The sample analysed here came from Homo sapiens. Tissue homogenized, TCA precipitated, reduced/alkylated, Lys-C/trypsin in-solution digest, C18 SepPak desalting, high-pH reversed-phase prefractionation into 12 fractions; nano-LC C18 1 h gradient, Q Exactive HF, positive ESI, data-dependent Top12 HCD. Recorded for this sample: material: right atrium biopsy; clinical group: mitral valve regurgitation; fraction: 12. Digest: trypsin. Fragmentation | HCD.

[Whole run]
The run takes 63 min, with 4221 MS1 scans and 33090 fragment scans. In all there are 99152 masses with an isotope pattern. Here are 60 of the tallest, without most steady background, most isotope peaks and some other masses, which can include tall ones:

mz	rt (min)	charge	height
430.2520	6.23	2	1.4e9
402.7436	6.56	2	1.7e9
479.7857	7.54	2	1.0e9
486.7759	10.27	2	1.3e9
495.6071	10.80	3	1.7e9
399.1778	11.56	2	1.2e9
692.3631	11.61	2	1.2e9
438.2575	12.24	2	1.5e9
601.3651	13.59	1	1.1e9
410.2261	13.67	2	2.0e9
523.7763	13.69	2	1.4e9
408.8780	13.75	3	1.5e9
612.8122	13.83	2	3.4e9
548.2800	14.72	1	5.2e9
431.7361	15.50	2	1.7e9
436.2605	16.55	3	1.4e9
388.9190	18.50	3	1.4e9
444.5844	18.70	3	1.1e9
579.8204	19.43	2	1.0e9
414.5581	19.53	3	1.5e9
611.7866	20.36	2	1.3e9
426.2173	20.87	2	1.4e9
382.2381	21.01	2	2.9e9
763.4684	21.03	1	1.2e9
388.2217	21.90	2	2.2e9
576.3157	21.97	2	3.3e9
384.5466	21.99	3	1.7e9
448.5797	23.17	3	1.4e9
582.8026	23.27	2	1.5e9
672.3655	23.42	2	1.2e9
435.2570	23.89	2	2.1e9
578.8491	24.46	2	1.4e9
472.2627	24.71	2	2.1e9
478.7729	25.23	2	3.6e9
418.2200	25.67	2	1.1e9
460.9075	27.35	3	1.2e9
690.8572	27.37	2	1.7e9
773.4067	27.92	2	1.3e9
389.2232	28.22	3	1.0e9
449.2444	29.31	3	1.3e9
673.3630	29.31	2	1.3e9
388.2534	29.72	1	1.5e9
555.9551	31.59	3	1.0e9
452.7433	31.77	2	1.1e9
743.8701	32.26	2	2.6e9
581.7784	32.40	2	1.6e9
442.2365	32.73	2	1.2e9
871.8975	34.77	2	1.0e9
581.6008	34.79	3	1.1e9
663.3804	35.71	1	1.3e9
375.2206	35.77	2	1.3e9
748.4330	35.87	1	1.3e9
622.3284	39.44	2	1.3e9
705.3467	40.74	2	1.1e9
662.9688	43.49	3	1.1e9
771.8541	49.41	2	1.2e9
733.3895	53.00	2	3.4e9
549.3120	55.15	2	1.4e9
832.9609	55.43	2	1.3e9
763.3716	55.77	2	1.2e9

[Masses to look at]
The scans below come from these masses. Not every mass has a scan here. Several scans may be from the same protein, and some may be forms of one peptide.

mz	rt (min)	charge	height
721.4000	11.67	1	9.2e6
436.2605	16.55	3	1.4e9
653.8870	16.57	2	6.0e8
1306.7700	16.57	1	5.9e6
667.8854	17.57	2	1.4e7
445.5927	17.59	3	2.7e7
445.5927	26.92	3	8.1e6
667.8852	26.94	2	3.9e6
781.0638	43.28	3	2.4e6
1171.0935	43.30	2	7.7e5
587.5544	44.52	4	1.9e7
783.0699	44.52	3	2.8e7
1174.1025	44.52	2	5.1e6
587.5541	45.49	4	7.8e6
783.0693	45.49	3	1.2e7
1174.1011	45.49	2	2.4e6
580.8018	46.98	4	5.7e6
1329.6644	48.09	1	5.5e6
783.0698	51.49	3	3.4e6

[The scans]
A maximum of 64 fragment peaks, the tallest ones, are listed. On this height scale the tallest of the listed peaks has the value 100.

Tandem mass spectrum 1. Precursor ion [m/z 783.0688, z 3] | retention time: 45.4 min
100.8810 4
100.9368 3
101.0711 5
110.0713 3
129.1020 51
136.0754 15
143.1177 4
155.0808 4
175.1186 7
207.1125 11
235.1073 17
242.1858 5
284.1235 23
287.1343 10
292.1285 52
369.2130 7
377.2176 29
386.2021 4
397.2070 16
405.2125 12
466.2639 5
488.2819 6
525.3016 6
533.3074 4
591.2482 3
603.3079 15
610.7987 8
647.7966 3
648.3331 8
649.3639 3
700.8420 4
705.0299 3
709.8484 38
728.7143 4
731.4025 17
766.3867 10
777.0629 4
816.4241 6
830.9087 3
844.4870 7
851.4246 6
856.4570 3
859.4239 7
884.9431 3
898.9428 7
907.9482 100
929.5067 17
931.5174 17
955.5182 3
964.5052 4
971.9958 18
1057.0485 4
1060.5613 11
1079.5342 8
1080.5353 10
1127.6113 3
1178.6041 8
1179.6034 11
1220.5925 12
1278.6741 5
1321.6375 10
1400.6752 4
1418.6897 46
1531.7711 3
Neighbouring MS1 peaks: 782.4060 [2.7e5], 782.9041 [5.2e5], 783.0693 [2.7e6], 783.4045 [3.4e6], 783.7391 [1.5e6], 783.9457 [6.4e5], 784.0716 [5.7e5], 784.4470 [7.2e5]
Assignments: [(136.0754, "immonium Y"), (155.0808, "int(PG)"), (175.1186, "y1"), (207.1125, "a2"), (235.1073, "b2"), (242.1858, "int(LK)"), (284.1235, "int(PGE)"), (292.1285, "b3"), (377.2176, "a4"), (397.2070, "int(PGEL)"), (405.2125, "b4"), (466.2639, "y8²⁺"), (488.2819, "y4"), (533.3074, "b5"), (603.3079, "y5"), (610.7987, "y10²⁺"), (700.8420, "y12-H2O²⁺"), (705.0299, "y19³⁺"), (709.8484, "y12²⁺"), (728.7143, "y20³⁺"), (731.4025, "y6"), (766.3867, "y13²⁺"), (777.0629, "precursor-H2O³⁺"), (816.4241, "b8"), (830.9087, "y14²⁺"), (844.4870, "y7"), (859.4239, "y15²⁺"), (898.9428, "y16-H2O²⁺"), (907.9482, "y16²⁺"), (929.5067, "b9"), (931.5174, "y8"), (971.9958, "y17²⁺"), (1057.0485, "y19²⁺"), (1060.5613, "y9"), (1127.6113, "b11"), (1220.5925, "y10"), (1321.6375, "y11"), (1400.6752, "y12-H2O"), (1418.6897, "y12"), (1531.7711, "y13")]
Call: YAGLKPGELPTC[Carbamidomethyl]ESLKDT[Formyl]IAR
Match confidence: highly likely

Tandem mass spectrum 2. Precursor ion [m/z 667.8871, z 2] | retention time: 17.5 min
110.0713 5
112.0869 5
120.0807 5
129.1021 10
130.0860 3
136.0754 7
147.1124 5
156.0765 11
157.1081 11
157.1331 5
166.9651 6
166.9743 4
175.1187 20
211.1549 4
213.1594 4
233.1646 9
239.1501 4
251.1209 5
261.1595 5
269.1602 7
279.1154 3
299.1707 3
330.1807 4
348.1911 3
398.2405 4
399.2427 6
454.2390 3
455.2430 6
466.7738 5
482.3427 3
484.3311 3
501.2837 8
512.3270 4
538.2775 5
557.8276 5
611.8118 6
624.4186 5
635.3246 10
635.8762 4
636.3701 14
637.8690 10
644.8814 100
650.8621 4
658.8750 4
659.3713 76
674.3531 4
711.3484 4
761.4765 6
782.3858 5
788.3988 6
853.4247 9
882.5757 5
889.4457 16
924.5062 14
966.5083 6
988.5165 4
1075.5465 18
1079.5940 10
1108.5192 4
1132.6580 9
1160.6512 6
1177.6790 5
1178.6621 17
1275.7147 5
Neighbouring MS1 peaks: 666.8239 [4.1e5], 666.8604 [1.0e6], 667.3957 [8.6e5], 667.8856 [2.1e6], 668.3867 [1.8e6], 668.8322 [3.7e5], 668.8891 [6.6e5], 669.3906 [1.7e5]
Assignments: [(110.0713, "immonium H"), (112.0869, "immonium R-NH3"), (157.1081, "y1-H2O"), (175.1187, "y1"), (239.1501, "b2-NH3"), (466.7738, "b9²⁺"), (482.3427, "b4"), (624.4186, "b6"), (658.8750, "precursor-H2O²⁺"), (659.3713, "precursor-NH3²⁺"), (711.3484, "y6"), (761.4765, "b7"), (782.3858, "y7"), (853.4247, "y8"), (966.5083, "y9"), (1079.5940, "y10"), (1132.6580, "a11"), (1160.6512, "b11"), (1178.6621, "y11")]
Call: RVLIAAHGNS[Formyl]LR
Match confidence: more likely than not

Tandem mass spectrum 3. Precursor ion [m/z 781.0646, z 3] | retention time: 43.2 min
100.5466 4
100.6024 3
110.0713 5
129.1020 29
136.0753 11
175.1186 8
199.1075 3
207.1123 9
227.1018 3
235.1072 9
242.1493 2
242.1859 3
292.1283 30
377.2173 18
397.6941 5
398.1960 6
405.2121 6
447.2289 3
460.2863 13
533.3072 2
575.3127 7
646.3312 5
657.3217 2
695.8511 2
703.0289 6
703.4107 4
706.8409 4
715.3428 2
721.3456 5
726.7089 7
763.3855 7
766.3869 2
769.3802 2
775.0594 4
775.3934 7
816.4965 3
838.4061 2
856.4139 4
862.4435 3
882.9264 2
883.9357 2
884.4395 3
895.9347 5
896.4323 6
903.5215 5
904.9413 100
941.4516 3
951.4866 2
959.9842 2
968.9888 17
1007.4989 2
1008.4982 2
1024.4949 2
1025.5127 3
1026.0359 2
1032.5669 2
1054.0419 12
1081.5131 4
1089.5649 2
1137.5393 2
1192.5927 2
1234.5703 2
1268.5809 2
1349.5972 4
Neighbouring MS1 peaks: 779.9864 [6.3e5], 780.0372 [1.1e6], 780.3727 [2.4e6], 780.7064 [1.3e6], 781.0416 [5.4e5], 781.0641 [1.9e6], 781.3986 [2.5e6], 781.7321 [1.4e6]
Compared with scan 1, this peptide measures about 6.01 Da lighter. Recurring here: that scan's b2, b3, b4, b5 and y1. Moved by the same mass, divided by the ion's charge: scan 1's y15²⁺ to 856.4139, y16²⁺ to 904.9413, y17²⁺ to 968.9888, y19²⁺ to 1054.0419, y19³⁺ to 703.0289.
Assignments: [(136.0753, "immonium Y"), (175.1186, "y1"), (199.1075, "int(PT)"), (207.1123, "a2"), (235.1072, "b2"), (242.1493, "int(AGL)"), (242.1859, "int(LK)"), (292.1283, "b3"), (377.2173, "a4"), (405.2121, "b4"), (460.2863, "y4"), (533.3072, "b5"), (575.3127, "y5"), (695.8511, "y12²⁺"), (703.0289, "y19³⁺"), (703.4107, "y6"), (726.7089, "y20³⁺"), (775.0594, "precursor-H2O³⁺"), (775.3934, "precursor-NH3³⁺"), (816.4965, "y7"), (838.4061, "b8"), (856.4139, "y15²⁺"), (883.9357, "b16²⁺"), (884.4395, "b16²⁺ M+1"), (895.9347, "y16-H2O²⁺"), (896.4323, "y16-NH3²⁺"), (903.5215, "y8"), (904.9413, "y16²⁺"), (941.4516, "b17²⁺"), (951.4866, "b9"), (959.9842, "y17-H2O²⁺"), (968.9888, "y17²⁺"), (1032.5669, "y9"), (1054.0419, "y19²⁺"), (1089.5649, "y20²⁺"), (1192.5927, "y10")]
Call: YAGLKPGELPTC[Carbamidomethyl]ESLKDTIAR + a sodium ion in place of a proton (+21.982 Da) (site open)
Match confidence: highly likely

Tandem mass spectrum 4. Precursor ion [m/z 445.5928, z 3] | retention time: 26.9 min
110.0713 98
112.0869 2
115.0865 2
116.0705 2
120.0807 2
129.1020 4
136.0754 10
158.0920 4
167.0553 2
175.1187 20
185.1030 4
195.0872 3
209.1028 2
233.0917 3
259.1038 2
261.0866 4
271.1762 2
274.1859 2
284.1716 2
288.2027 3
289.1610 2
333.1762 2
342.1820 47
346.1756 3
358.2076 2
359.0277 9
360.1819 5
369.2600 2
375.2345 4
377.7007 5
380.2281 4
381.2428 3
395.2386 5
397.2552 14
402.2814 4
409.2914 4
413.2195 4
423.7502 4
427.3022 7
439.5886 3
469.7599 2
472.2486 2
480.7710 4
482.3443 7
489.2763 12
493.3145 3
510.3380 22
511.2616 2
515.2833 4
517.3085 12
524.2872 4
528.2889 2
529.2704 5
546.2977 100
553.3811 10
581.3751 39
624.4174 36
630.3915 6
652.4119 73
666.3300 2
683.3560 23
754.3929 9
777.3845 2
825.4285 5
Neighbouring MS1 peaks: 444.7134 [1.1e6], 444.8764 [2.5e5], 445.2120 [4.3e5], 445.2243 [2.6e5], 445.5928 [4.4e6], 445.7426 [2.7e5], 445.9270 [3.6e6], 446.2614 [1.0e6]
Assignments: [(110.0713, "immonium H"), (112.0869, "immonium R-NH3"), (158.0920, "y1-NH3"), (175.1187, "y1"), (185.1030, "b1"), (195.0872, "int(HG)"), (209.1028, "int(AH)"), (259.1038, "int(GNS)"), (271.1762, "y2-NH3"), (284.1716, "b2"), (288.2027, "y2"), (333.1762, "y6-H2O²⁺"), (342.1820, "y6²⁺"), (358.2076, "y3-NH3"), (369.2600, "a3"), (375.2345, "y3"), (377.7007, "y7²⁺"), (380.2281, "b3-NH3"), (395.2386, "b7²⁺"), (397.2552, "b3"), (413.2195, "y8²⁺"), (423.7502, "b8²⁺"), (439.5886, "precursor-H2O³⁺"), (469.7599, "y9²⁺"), (472.2486, "y4-NH3"), (480.7710, "b9²⁺"), (482.3443, "a4"), (489.2763, "y4"), (493.3145, "b4-NH3"), (510.3380, "b4"), (515.2833, "b10-H2O²⁺"), (524.2872, "b10²⁺"), (528.2889, "y5-H2O"), (529.2704, "y5-NH3"), (546.2977, "y5"), (553.3811, "a5"), (581.3751, "b5"), (624.4174, "a6"), (652.4119, "b6"), (666.3300, "y6-NH3"), (683.3560, "y6"), (754.3929, "y7"), (825.4285, "y8")]
Call: [Formyl]-RVLIAAHGNSLR
Match confidence: highly likely

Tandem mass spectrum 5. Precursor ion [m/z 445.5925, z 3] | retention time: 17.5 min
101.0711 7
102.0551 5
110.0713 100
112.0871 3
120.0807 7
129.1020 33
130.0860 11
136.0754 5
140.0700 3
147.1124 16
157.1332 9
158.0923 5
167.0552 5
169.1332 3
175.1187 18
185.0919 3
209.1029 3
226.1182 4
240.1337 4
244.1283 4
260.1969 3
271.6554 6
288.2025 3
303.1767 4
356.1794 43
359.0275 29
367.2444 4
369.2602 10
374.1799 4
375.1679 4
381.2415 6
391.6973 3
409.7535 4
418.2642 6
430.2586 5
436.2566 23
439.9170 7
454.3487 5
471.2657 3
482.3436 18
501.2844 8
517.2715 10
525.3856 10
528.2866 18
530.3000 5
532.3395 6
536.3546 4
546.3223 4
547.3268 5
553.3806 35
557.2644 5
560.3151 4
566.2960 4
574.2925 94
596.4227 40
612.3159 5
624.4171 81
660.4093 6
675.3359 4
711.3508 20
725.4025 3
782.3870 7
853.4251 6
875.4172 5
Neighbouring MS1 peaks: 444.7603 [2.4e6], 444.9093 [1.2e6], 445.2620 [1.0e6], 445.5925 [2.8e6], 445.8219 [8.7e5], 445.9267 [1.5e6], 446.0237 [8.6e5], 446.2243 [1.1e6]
Assignments: [(110.0713, "immonium H"), (112.0871, "immonium R-NH3"), (120.0807, "b2-NH3²⁺"), (158.0923, "y1-NH3"), (175.1187, "y1"), (209.1029, "int(AH)"), (288.2025, "y2"), (356.1794, "y6²⁺"), (369.2602, "b3"), (381.2415, "b7²⁺"), (391.6973, "y7²⁺"), (409.7535, "b8²⁺"), (439.9170, "precursor-NH3³⁺"), (454.3487, "a4"), (482.3436, "b4"), (517.2715, "y4"), (525.3856, "a5"), (536.3546, "b5-NH3"), (553.3806, "b5"), (557.2644, "y5-NH3"), (574.2925, "y5"), (596.4227, "a6"), (624.4171, "b6"), (711.3508, "y6"), (782.3870, "y7"), (853.4251, "y8")]
Call: RVLIAAHGNS[Formyl]LR
Match confidence: highly likely

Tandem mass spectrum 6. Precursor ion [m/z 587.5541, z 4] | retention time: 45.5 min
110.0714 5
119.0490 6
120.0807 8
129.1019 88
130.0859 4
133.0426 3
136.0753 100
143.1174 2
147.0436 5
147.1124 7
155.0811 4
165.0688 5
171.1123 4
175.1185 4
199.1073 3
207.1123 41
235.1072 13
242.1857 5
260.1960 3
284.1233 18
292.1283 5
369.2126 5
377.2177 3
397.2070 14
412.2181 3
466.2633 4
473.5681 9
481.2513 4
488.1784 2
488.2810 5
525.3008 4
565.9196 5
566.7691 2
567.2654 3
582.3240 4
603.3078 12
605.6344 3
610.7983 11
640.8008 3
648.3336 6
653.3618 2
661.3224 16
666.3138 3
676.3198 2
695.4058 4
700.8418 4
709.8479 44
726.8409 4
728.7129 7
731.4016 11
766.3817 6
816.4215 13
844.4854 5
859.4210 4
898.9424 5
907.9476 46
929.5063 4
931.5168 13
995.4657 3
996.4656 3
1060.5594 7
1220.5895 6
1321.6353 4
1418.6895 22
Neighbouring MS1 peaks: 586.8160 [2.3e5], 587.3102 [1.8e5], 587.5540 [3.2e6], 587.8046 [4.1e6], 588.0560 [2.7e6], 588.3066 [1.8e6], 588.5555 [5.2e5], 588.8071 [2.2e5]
The same neutral mass as scan 1, in a different charge state and at about the same time. The peaks in common include that scan's y10, y10²⁺, y11, y12, y12²⁺, y15²⁺, y16²⁺ and y20³⁺.
Assignments: [(133.0426, "immonium C(cam)"), (136.0753, "immonium Y"), (143.1174, "int(GL-CO)"), (155.0811, "int(PG)"), (171.1123, "int(GL)"), (175.1185, "y1"), (199.1073, "int(PT)"), (207.1123, "a2"), (235.1072, "b2"), (242.1857, "int(LK)"), (284.1233, "int(PGE)"), (292.1283, "b3"), (397.2070, "int(PGEL)"), (412.2181, "int(KPGE)"), (466.2633, "y8²⁺"), (473.5681, "y12³⁺"), (488.1784, "int(PTC[Carbamidomethyl]E)"), (488.2810, "y4"), (603.3078, "y5"), (605.6344, "y16³⁺"), (610.7983, "y10²⁺"), (648.3336, "y17³⁺"), (661.3224, "y11²⁺"), (700.8418, "y12-H2O²⁺"), (709.8479, "y12²⁺"), (728.7129, "y20³⁺"), (731.4016, "y6"), (816.4215, "b8"), (844.4854, "y7"), (859.4210, "y15²⁺"), (898.9424, "y16-H2O²⁺"), (907.9476, "y16²⁺"), (929.5063, "b9"), (931.5168, "y8"), (1060.5594, "y9"), (1220.5895, "y10"), (1321.6353, "y11"), (1418.6895, "y12")]
Call: YAGLKPGELPTC[Carbamidomethyl]ESLKDT[Formyl]IAR
Match confidence: highly likely

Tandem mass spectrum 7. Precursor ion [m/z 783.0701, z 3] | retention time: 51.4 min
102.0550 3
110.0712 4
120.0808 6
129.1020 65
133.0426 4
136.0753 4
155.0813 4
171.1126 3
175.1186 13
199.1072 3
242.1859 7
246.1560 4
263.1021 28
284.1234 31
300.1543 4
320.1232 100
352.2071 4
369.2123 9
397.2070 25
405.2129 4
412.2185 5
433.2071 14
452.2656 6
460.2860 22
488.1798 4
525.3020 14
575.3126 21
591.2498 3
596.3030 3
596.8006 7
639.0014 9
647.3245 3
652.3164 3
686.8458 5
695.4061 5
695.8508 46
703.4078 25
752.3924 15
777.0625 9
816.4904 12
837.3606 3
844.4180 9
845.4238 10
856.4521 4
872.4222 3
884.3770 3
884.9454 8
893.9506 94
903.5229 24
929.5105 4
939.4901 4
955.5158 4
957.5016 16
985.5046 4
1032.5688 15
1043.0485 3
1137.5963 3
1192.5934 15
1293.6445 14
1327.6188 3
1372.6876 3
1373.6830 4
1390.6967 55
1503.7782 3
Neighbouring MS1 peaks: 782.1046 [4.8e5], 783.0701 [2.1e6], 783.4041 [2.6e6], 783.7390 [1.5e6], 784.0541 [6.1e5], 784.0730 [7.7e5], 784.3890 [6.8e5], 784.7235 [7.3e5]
Against scan 3, this peptide measures about 6.02 Da heavier. Recurring here: that scan's y4, y5, y6, y7, y8, y9, y10 and y12²⁺. Shifted by that mass: scan 3's b8 to 844.4180, b9 to 957.5016.
Assignments: [(102.0550, "immonium E"), (133.0426, "immonium C(cam)"), (136.0753, "immonium Y"), (155.0813, "int(PG)"), (171.1126, "int(GL)"), (175.1186, "y1"), (199.1072, "int(PT)"), (242.1859, "int(LK)"), (246.1560, "y2"), (263.1021, "b2"), (284.1234, "int(PGE)"), (300.1543, "int(GEL)"), (320.1232, "b3"), (352.2071, "y6²⁺"), (397.2070, "int(PGEL)"), (405.2129, "a4"), (412.2185, "int(KPGE)"), (433.2071, "b4"), (452.2656, "y8²⁺"), (460.2860, "y4"), (488.1798, "int(PTC[Carbamidomethyl]E)"), (575.3126, "y5"), (596.8006, "y10²⁺"), (647.3245, "y11²⁺"), (686.8458, "y12-H2O²⁺"), (695.8508, "y12²⁺"), (703.4078, "y6"), (752.3924, "y13²⁺"), (777.0625, "precursor-H2O³⁺"), (816.4904, "y7"), (844.4180, "b8"), (845.4238, "y15²⁺"), (884.9454, "y16-H2O²⁺"), (893.9506, "y16²⁺"), (903.5229, "y8"), (929.5105, "a9"), (939.4901, "b9-H2O"), (957.5016, "b9"), (1032.5688, "y9"), (1043.0485, "y19²⁺"), (1137.5963, "b11-H2O"), (1192.5934, "y10"), (1293.6445, "y11"), (1372.6876, "y12-H2O"), (1373.6830, "y12-H2O M+1"), (1390.6967, "y12"), (1503.7782, "y13")]
Call: [Formyl]-YAGLKPGELPTC[Carbamidomethyl]ESLKDTIAR
Match confidence: highly likely

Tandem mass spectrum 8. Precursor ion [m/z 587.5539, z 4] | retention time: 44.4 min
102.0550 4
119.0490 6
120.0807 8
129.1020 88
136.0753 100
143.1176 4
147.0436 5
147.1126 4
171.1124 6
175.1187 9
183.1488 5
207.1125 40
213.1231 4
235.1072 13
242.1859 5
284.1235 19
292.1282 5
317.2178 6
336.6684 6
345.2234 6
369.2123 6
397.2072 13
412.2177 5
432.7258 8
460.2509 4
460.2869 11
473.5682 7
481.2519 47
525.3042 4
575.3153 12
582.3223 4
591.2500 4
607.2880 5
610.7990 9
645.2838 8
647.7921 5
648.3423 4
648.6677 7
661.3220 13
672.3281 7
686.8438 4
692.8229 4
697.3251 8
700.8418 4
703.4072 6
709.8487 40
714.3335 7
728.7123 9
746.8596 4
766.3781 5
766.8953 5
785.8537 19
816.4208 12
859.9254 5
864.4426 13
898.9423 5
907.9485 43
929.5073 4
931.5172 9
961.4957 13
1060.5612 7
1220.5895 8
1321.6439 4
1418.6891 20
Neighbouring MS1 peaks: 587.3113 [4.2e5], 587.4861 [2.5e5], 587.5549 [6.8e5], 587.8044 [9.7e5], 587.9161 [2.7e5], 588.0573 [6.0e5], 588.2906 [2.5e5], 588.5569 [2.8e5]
The same precursor as scan 6. A modification may sit on another residue here, which would move the fragments between the two sites. The peaks in common include that scan's y10²⁺, y11, y11²⁺, y12, y12²⁺, y12³⁺, y16²⁺ and y20³⁺.
Assignments: [(102.0550, "immonium E"), (136.0753, "immonium Y"), (143.1176, "int(GL-CO)"), (171.1124, "int(GL)"), (175.1187, "y1"), (207.1125, "a2"), (235.1072, "b2"), (242.1859, "int(LK)"), (284.1235, "int(PGE)"), (292.1282, "b3"), (397.2072, "int(PGEL)"), (412.2177, "int(KPGE)"), (460.2869, "y4"), (473.5682, "y12³⁺"), (575.3153, "y5"), (610.7990, "y10²⁺"), (661.3220, "y11²⁺"), (700.8418, "y12-H2O²⁺"), (703.4072, "y6"), (709.8487, "y12²⁺"), (728.7123, "y20³⁺"), (816.4208, "b8"), (898.9423, "y16-H2O²⁺"), (907.9485, "y16²⁺"), (929.5073, "b9"), (931.5172, "y8"), (1060.5612, "y9"), (1220.5895, "y10"), (1321.6439, "y11"), (1418.6891, "y12")]
Call: YAGLKPGELPTC[Carbamidomethyl]ES[Formyl]LKDTIAR
Match confidence: highly likely

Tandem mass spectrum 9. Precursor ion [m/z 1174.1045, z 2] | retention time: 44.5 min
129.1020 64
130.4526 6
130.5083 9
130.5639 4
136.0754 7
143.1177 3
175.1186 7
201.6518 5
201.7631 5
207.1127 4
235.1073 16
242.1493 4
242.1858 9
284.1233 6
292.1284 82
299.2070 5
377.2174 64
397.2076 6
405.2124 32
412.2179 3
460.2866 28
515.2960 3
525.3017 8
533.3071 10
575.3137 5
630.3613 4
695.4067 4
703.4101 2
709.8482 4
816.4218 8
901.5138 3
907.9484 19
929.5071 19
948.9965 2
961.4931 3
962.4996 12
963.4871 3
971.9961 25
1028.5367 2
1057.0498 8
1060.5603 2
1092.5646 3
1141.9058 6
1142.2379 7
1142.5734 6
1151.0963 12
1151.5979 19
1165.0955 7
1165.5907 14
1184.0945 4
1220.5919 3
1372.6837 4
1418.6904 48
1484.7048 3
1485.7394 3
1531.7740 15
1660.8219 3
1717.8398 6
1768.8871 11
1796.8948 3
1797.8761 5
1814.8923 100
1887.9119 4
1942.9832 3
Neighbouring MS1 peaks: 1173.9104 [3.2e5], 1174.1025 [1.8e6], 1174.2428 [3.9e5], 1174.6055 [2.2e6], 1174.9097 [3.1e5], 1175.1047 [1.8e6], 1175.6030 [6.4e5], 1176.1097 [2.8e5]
Same neutral mass as scan 7, at another charge, but 7 min earlier. A modification may sit on another residue here, which would move the fragments between the two sites. Recurring here: scan 7's y1, y4, y5 and y6.
Assignments: [(136.0754, "immonium Y"), (175.1186, "y1"), (207.1127, "a2"), (235.1073, "b2"), (242.1493, "int(AGL)"), (242.1858, "int(LK)"), (284.1233, "int(PGE)"), (292.1284, "b3"), (299.2070, "int(GLK)"), (377.2174, "a4"), (397.2076, "int(PGEL)"), (405.2124, "b4"), (412.2179, "int(KPGE)"), (460.2866, "y4"), (515.2960, "b5-H2O"), (533.3071, "b5"), (575.3137, "y5"), (630.3613, "b6"), (703.4101, "y6"), (709.8482, "y12²⁺"), (816.4218, "b8"), (901.5138, "a9"), (907.9484, "y16²⁺"), (929.5071, "b9"), (963.4871, "y17-NH3²⁺"), (971.9961, "y17²⁺"), (1028.5367, "y18²⁺"), (1057.0498, "y19²⁺"), (1060.5603, "y9"), (1092.5646, "y20²⁺"), (1165.0955, "precursor-H2O²⁺"), (1165.5907, "precursor-NH3²⁺"), (1220.5919, "y10"), (1418.6904, "y12"), (1531.7740, "y13"), (1660.8219, "y14"), (1717.8398, "y15"), (1796.8948, "y16-H2O"), (1797.8761, "y16-NH3"), (1814.8923, "y16"), (1887.9119, "b17"), (1942.9832, "y17")]
Call: YAGLKPGELPTC[Carbamidomethyl]ES[Formyl]LKDTIAR
Match confidence: highly likely

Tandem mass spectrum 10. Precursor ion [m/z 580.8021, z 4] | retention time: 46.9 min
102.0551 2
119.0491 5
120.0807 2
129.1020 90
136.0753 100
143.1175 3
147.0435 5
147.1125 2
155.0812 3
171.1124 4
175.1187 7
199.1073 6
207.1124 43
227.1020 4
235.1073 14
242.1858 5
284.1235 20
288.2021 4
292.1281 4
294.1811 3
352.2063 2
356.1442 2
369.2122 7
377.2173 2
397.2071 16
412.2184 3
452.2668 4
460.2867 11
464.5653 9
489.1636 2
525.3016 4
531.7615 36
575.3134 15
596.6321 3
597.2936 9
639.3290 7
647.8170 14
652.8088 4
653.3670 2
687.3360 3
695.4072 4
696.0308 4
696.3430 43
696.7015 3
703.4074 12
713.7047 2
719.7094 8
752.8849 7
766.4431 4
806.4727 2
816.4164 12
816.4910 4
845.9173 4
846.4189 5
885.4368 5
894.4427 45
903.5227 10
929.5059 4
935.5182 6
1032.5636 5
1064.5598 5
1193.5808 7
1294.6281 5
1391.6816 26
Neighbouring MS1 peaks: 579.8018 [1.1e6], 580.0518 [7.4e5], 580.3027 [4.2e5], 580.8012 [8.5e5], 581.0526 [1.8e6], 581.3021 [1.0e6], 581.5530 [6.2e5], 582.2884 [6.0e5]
Assignments: none
Call: unknown

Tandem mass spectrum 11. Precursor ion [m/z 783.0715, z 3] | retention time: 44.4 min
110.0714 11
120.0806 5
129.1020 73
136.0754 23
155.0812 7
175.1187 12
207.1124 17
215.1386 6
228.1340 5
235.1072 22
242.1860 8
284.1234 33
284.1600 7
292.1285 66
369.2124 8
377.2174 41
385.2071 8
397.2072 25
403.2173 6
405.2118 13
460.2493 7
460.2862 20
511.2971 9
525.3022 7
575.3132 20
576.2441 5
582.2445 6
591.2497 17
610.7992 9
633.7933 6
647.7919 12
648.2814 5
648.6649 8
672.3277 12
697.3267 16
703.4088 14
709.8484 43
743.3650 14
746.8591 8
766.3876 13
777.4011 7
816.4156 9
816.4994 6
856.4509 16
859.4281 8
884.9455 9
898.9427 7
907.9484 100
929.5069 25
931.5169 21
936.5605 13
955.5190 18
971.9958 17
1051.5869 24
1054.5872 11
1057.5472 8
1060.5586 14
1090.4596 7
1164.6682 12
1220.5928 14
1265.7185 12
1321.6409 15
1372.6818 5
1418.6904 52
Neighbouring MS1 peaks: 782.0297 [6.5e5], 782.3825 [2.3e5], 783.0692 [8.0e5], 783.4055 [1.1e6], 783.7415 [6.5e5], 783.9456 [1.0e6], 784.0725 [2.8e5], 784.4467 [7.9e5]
The same neutral mass as scan 9, in a different charge state and at about the same time. The peaks in common include scan 9's y5, y6, y9, y10, y12, y12²⁺, y16²⁺ and y17²⁺.
Assignments: [(136.0754, "immonium Y"), (155.0812, "int(PG)"), (175.1187, "y1"), (207.1124, "a2"), (215.1386, "int(TI)"), (235.1072, "b2"), (242.1860, "int(LK)"), (284.1234, "int(PGE)"), (292.1285, "b3"), (377.2174, "a4"), (397.2072, "int(PGEL)"), (405.2118, "b4"), (460.2862, "y4"), (575.3132, "y5"), (610.7992, "y10²⁺"), (703.4088, "y6"), (709.8484, "y12²⁺"), (766.3876, "y13²⁺"), (816.4156, "b8"), (816.4994, "y7"), (859.4281, "y15²⁺"), (898.9427, "y16-H2O²⁺"), (907.9484, "y16²⁺"), (929.5069, "b9"), (931.5169, "y8"), (971.9958, "y17²⁺"), (1060.5586, "y9"), (1220.5928, "y10"), (1321.6409, "y11"), (1418.6904, "y12")]
Call: YAGLKPGELPTC[Carbamidomethyl]ES[Formyl]LKDTIAR
Match confidence: highly likely

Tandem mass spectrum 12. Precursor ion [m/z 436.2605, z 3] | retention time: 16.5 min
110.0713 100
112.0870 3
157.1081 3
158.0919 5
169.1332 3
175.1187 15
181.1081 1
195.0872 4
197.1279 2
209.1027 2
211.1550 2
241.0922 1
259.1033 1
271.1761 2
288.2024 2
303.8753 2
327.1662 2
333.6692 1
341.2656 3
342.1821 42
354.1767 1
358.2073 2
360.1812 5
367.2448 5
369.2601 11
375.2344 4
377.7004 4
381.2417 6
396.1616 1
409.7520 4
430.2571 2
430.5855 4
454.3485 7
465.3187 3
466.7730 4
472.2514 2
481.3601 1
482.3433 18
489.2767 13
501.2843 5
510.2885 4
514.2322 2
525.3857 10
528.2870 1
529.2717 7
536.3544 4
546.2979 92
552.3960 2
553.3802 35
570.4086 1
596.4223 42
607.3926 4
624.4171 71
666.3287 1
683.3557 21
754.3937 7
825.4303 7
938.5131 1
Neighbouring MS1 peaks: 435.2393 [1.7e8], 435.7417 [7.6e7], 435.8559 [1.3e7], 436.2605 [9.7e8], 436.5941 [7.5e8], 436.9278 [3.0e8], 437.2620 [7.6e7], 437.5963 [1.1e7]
Compared with scan 5, the neutral mass is about 28.00 Da lighter. Shared peaks include scan 5's b3, b4, b5, b6, b7²⁺, b8²⁺, y1 and y2. Shifted by that mass, divided by the ion's charge: scan 5's y4 to 489.2767, y5 to 546.2979, y6 to 683.3557, y6²⁺ to 342.1821, y7 to 754.3937.
Assignments: [(110.0713, "immonium H"), (112.0870, "immonium R-NH3"), (157.1081, "y1-H2O"), (158.0919, "y1-NH3"), (175.1187, "y1"), (181.1081, "int(AH-CO)"), (195.0872, "int(HG)"), (209.1027, "int(AH)"), (241.0922, "int(GNS-H2O)"), (259.1033, "int(GNS)"), (271.1761, "y2-NH3"), (288.2024, "y2"), (333.6692, "y6-NH3²⁺"), (341.2656, "a3"), (342.1821, "y6²⁺"), (358.2073, "y3-NH3"), (369.2601, "b3"), (375.2344, "y3"), (377.7004, "y7²⁺"), (381.2417, "b7²⁺"), (396.1616, "int(HGNS)"), (409.7520, "b8²⁺"), (430.2571, "precursor-H2O³⁺"), (430.5855, "precursor-NH3³⁺"), (454.3485, "a4"), (465.3187, "b4-NH3"), (466.7730, "b9²⁺"), (472.2514, "y4-NH3"), (482.3433, "b4"), (489.2767, "y4"), (501.2843, "b10-H2O²⁺"), (510.2885, "b10²⁺"), (525.3857, "a5"), (528.2870, "y5-H2O"), (529.2717, "y5-NH3"), (536.3544, "b5-NH3"), (546.2979, "y5"), (553.3802, "b5"), (596.4223, "a6"), (607.3926, "b6-NH3"), (624.4171, "b6"), (666.3287, "y6-NH3"), (683.3557, "y6"), (754.3937, "y7"), (825.4303, "y8"), (938.5131, "y9")]
Call: RVLIAAHGNSLR
Match confidence: almost certain

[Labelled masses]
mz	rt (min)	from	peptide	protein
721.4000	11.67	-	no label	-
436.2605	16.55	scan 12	RVLIAAHGNSLR	PGAM2 (or a close relative)
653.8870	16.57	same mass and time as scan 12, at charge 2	RVLIAAHGNSLR	PGAM2 (or a close relative)
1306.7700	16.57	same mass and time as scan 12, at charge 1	RVLIAAHGNSLR	PGAM2 (or a close relative)
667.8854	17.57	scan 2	RVLIAAHGNS[Formyl]LR (uncertain)	PGAM2 (or a close relative), if the peptide is right
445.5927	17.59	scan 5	RVLIAAHGNS[Formyl]LR	PGAM2 (or a close relative)
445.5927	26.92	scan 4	[Formyl]-RVLIAAHGNSLR	PGAM2 (or a close relative)
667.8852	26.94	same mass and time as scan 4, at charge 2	[Formyl]-RVLIAAHGNSLR	PGAM2 (or a close relative)
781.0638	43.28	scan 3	YAGLKPGELPTC[Carbamidomethyl]ESLKDTIAR with a sodium ion in place of a proton (+21.982 Da); the site is not settled	PGAM2
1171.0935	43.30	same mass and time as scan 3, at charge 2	YAGLKPGELPTC[Carbamidomethyl]ESLKDTIAR + a sodium ion in place of a proton (+21.982 Da) (site open)	PGAM2
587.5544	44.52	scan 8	YAGLKPGELPTC[Carbamidomethyl]ES[Formyl]LKDTIAR	PGAM2
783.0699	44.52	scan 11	YAGLKPGELPTC[Carbamidomethyl]ES[Formyl]LKDTIAR	PGAM2
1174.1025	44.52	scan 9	YAGLKPGELPTC[Carbamidomethyl]ES[Formyl]LKDTIAR	PGAM2
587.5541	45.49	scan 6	YAGLKPGELPTC[Carbamidomethyl]ESLKDT[Formyl]IAR	PGAM2
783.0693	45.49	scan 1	YAGLKPGELPTC[Carbamidomethyl]ESLKDT[Formyl]IAR	PGAM2
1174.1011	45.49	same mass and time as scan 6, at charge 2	YAGLKPGELPTC[Carbamidomethyl]ESLKDT[Formyl]IAR	PGAM2
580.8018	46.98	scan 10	no label	-
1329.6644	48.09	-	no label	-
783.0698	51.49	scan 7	[Formyl]-YAGLKPGELPTC[Carbamidomethyl]ESLKDTIAR	PGAM2

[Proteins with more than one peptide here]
- Scans 1, 3, 4, 5, 6, 7, 8, 9, 11 and 12: 2 peptides of Phosphoglycerate mutase 2 (PGAM2, P15259). These scans cover residues 142-162 and 180-191 of its 253 residues. 1 of the peptides could also come from a close relative. Scan 2 may belong here too.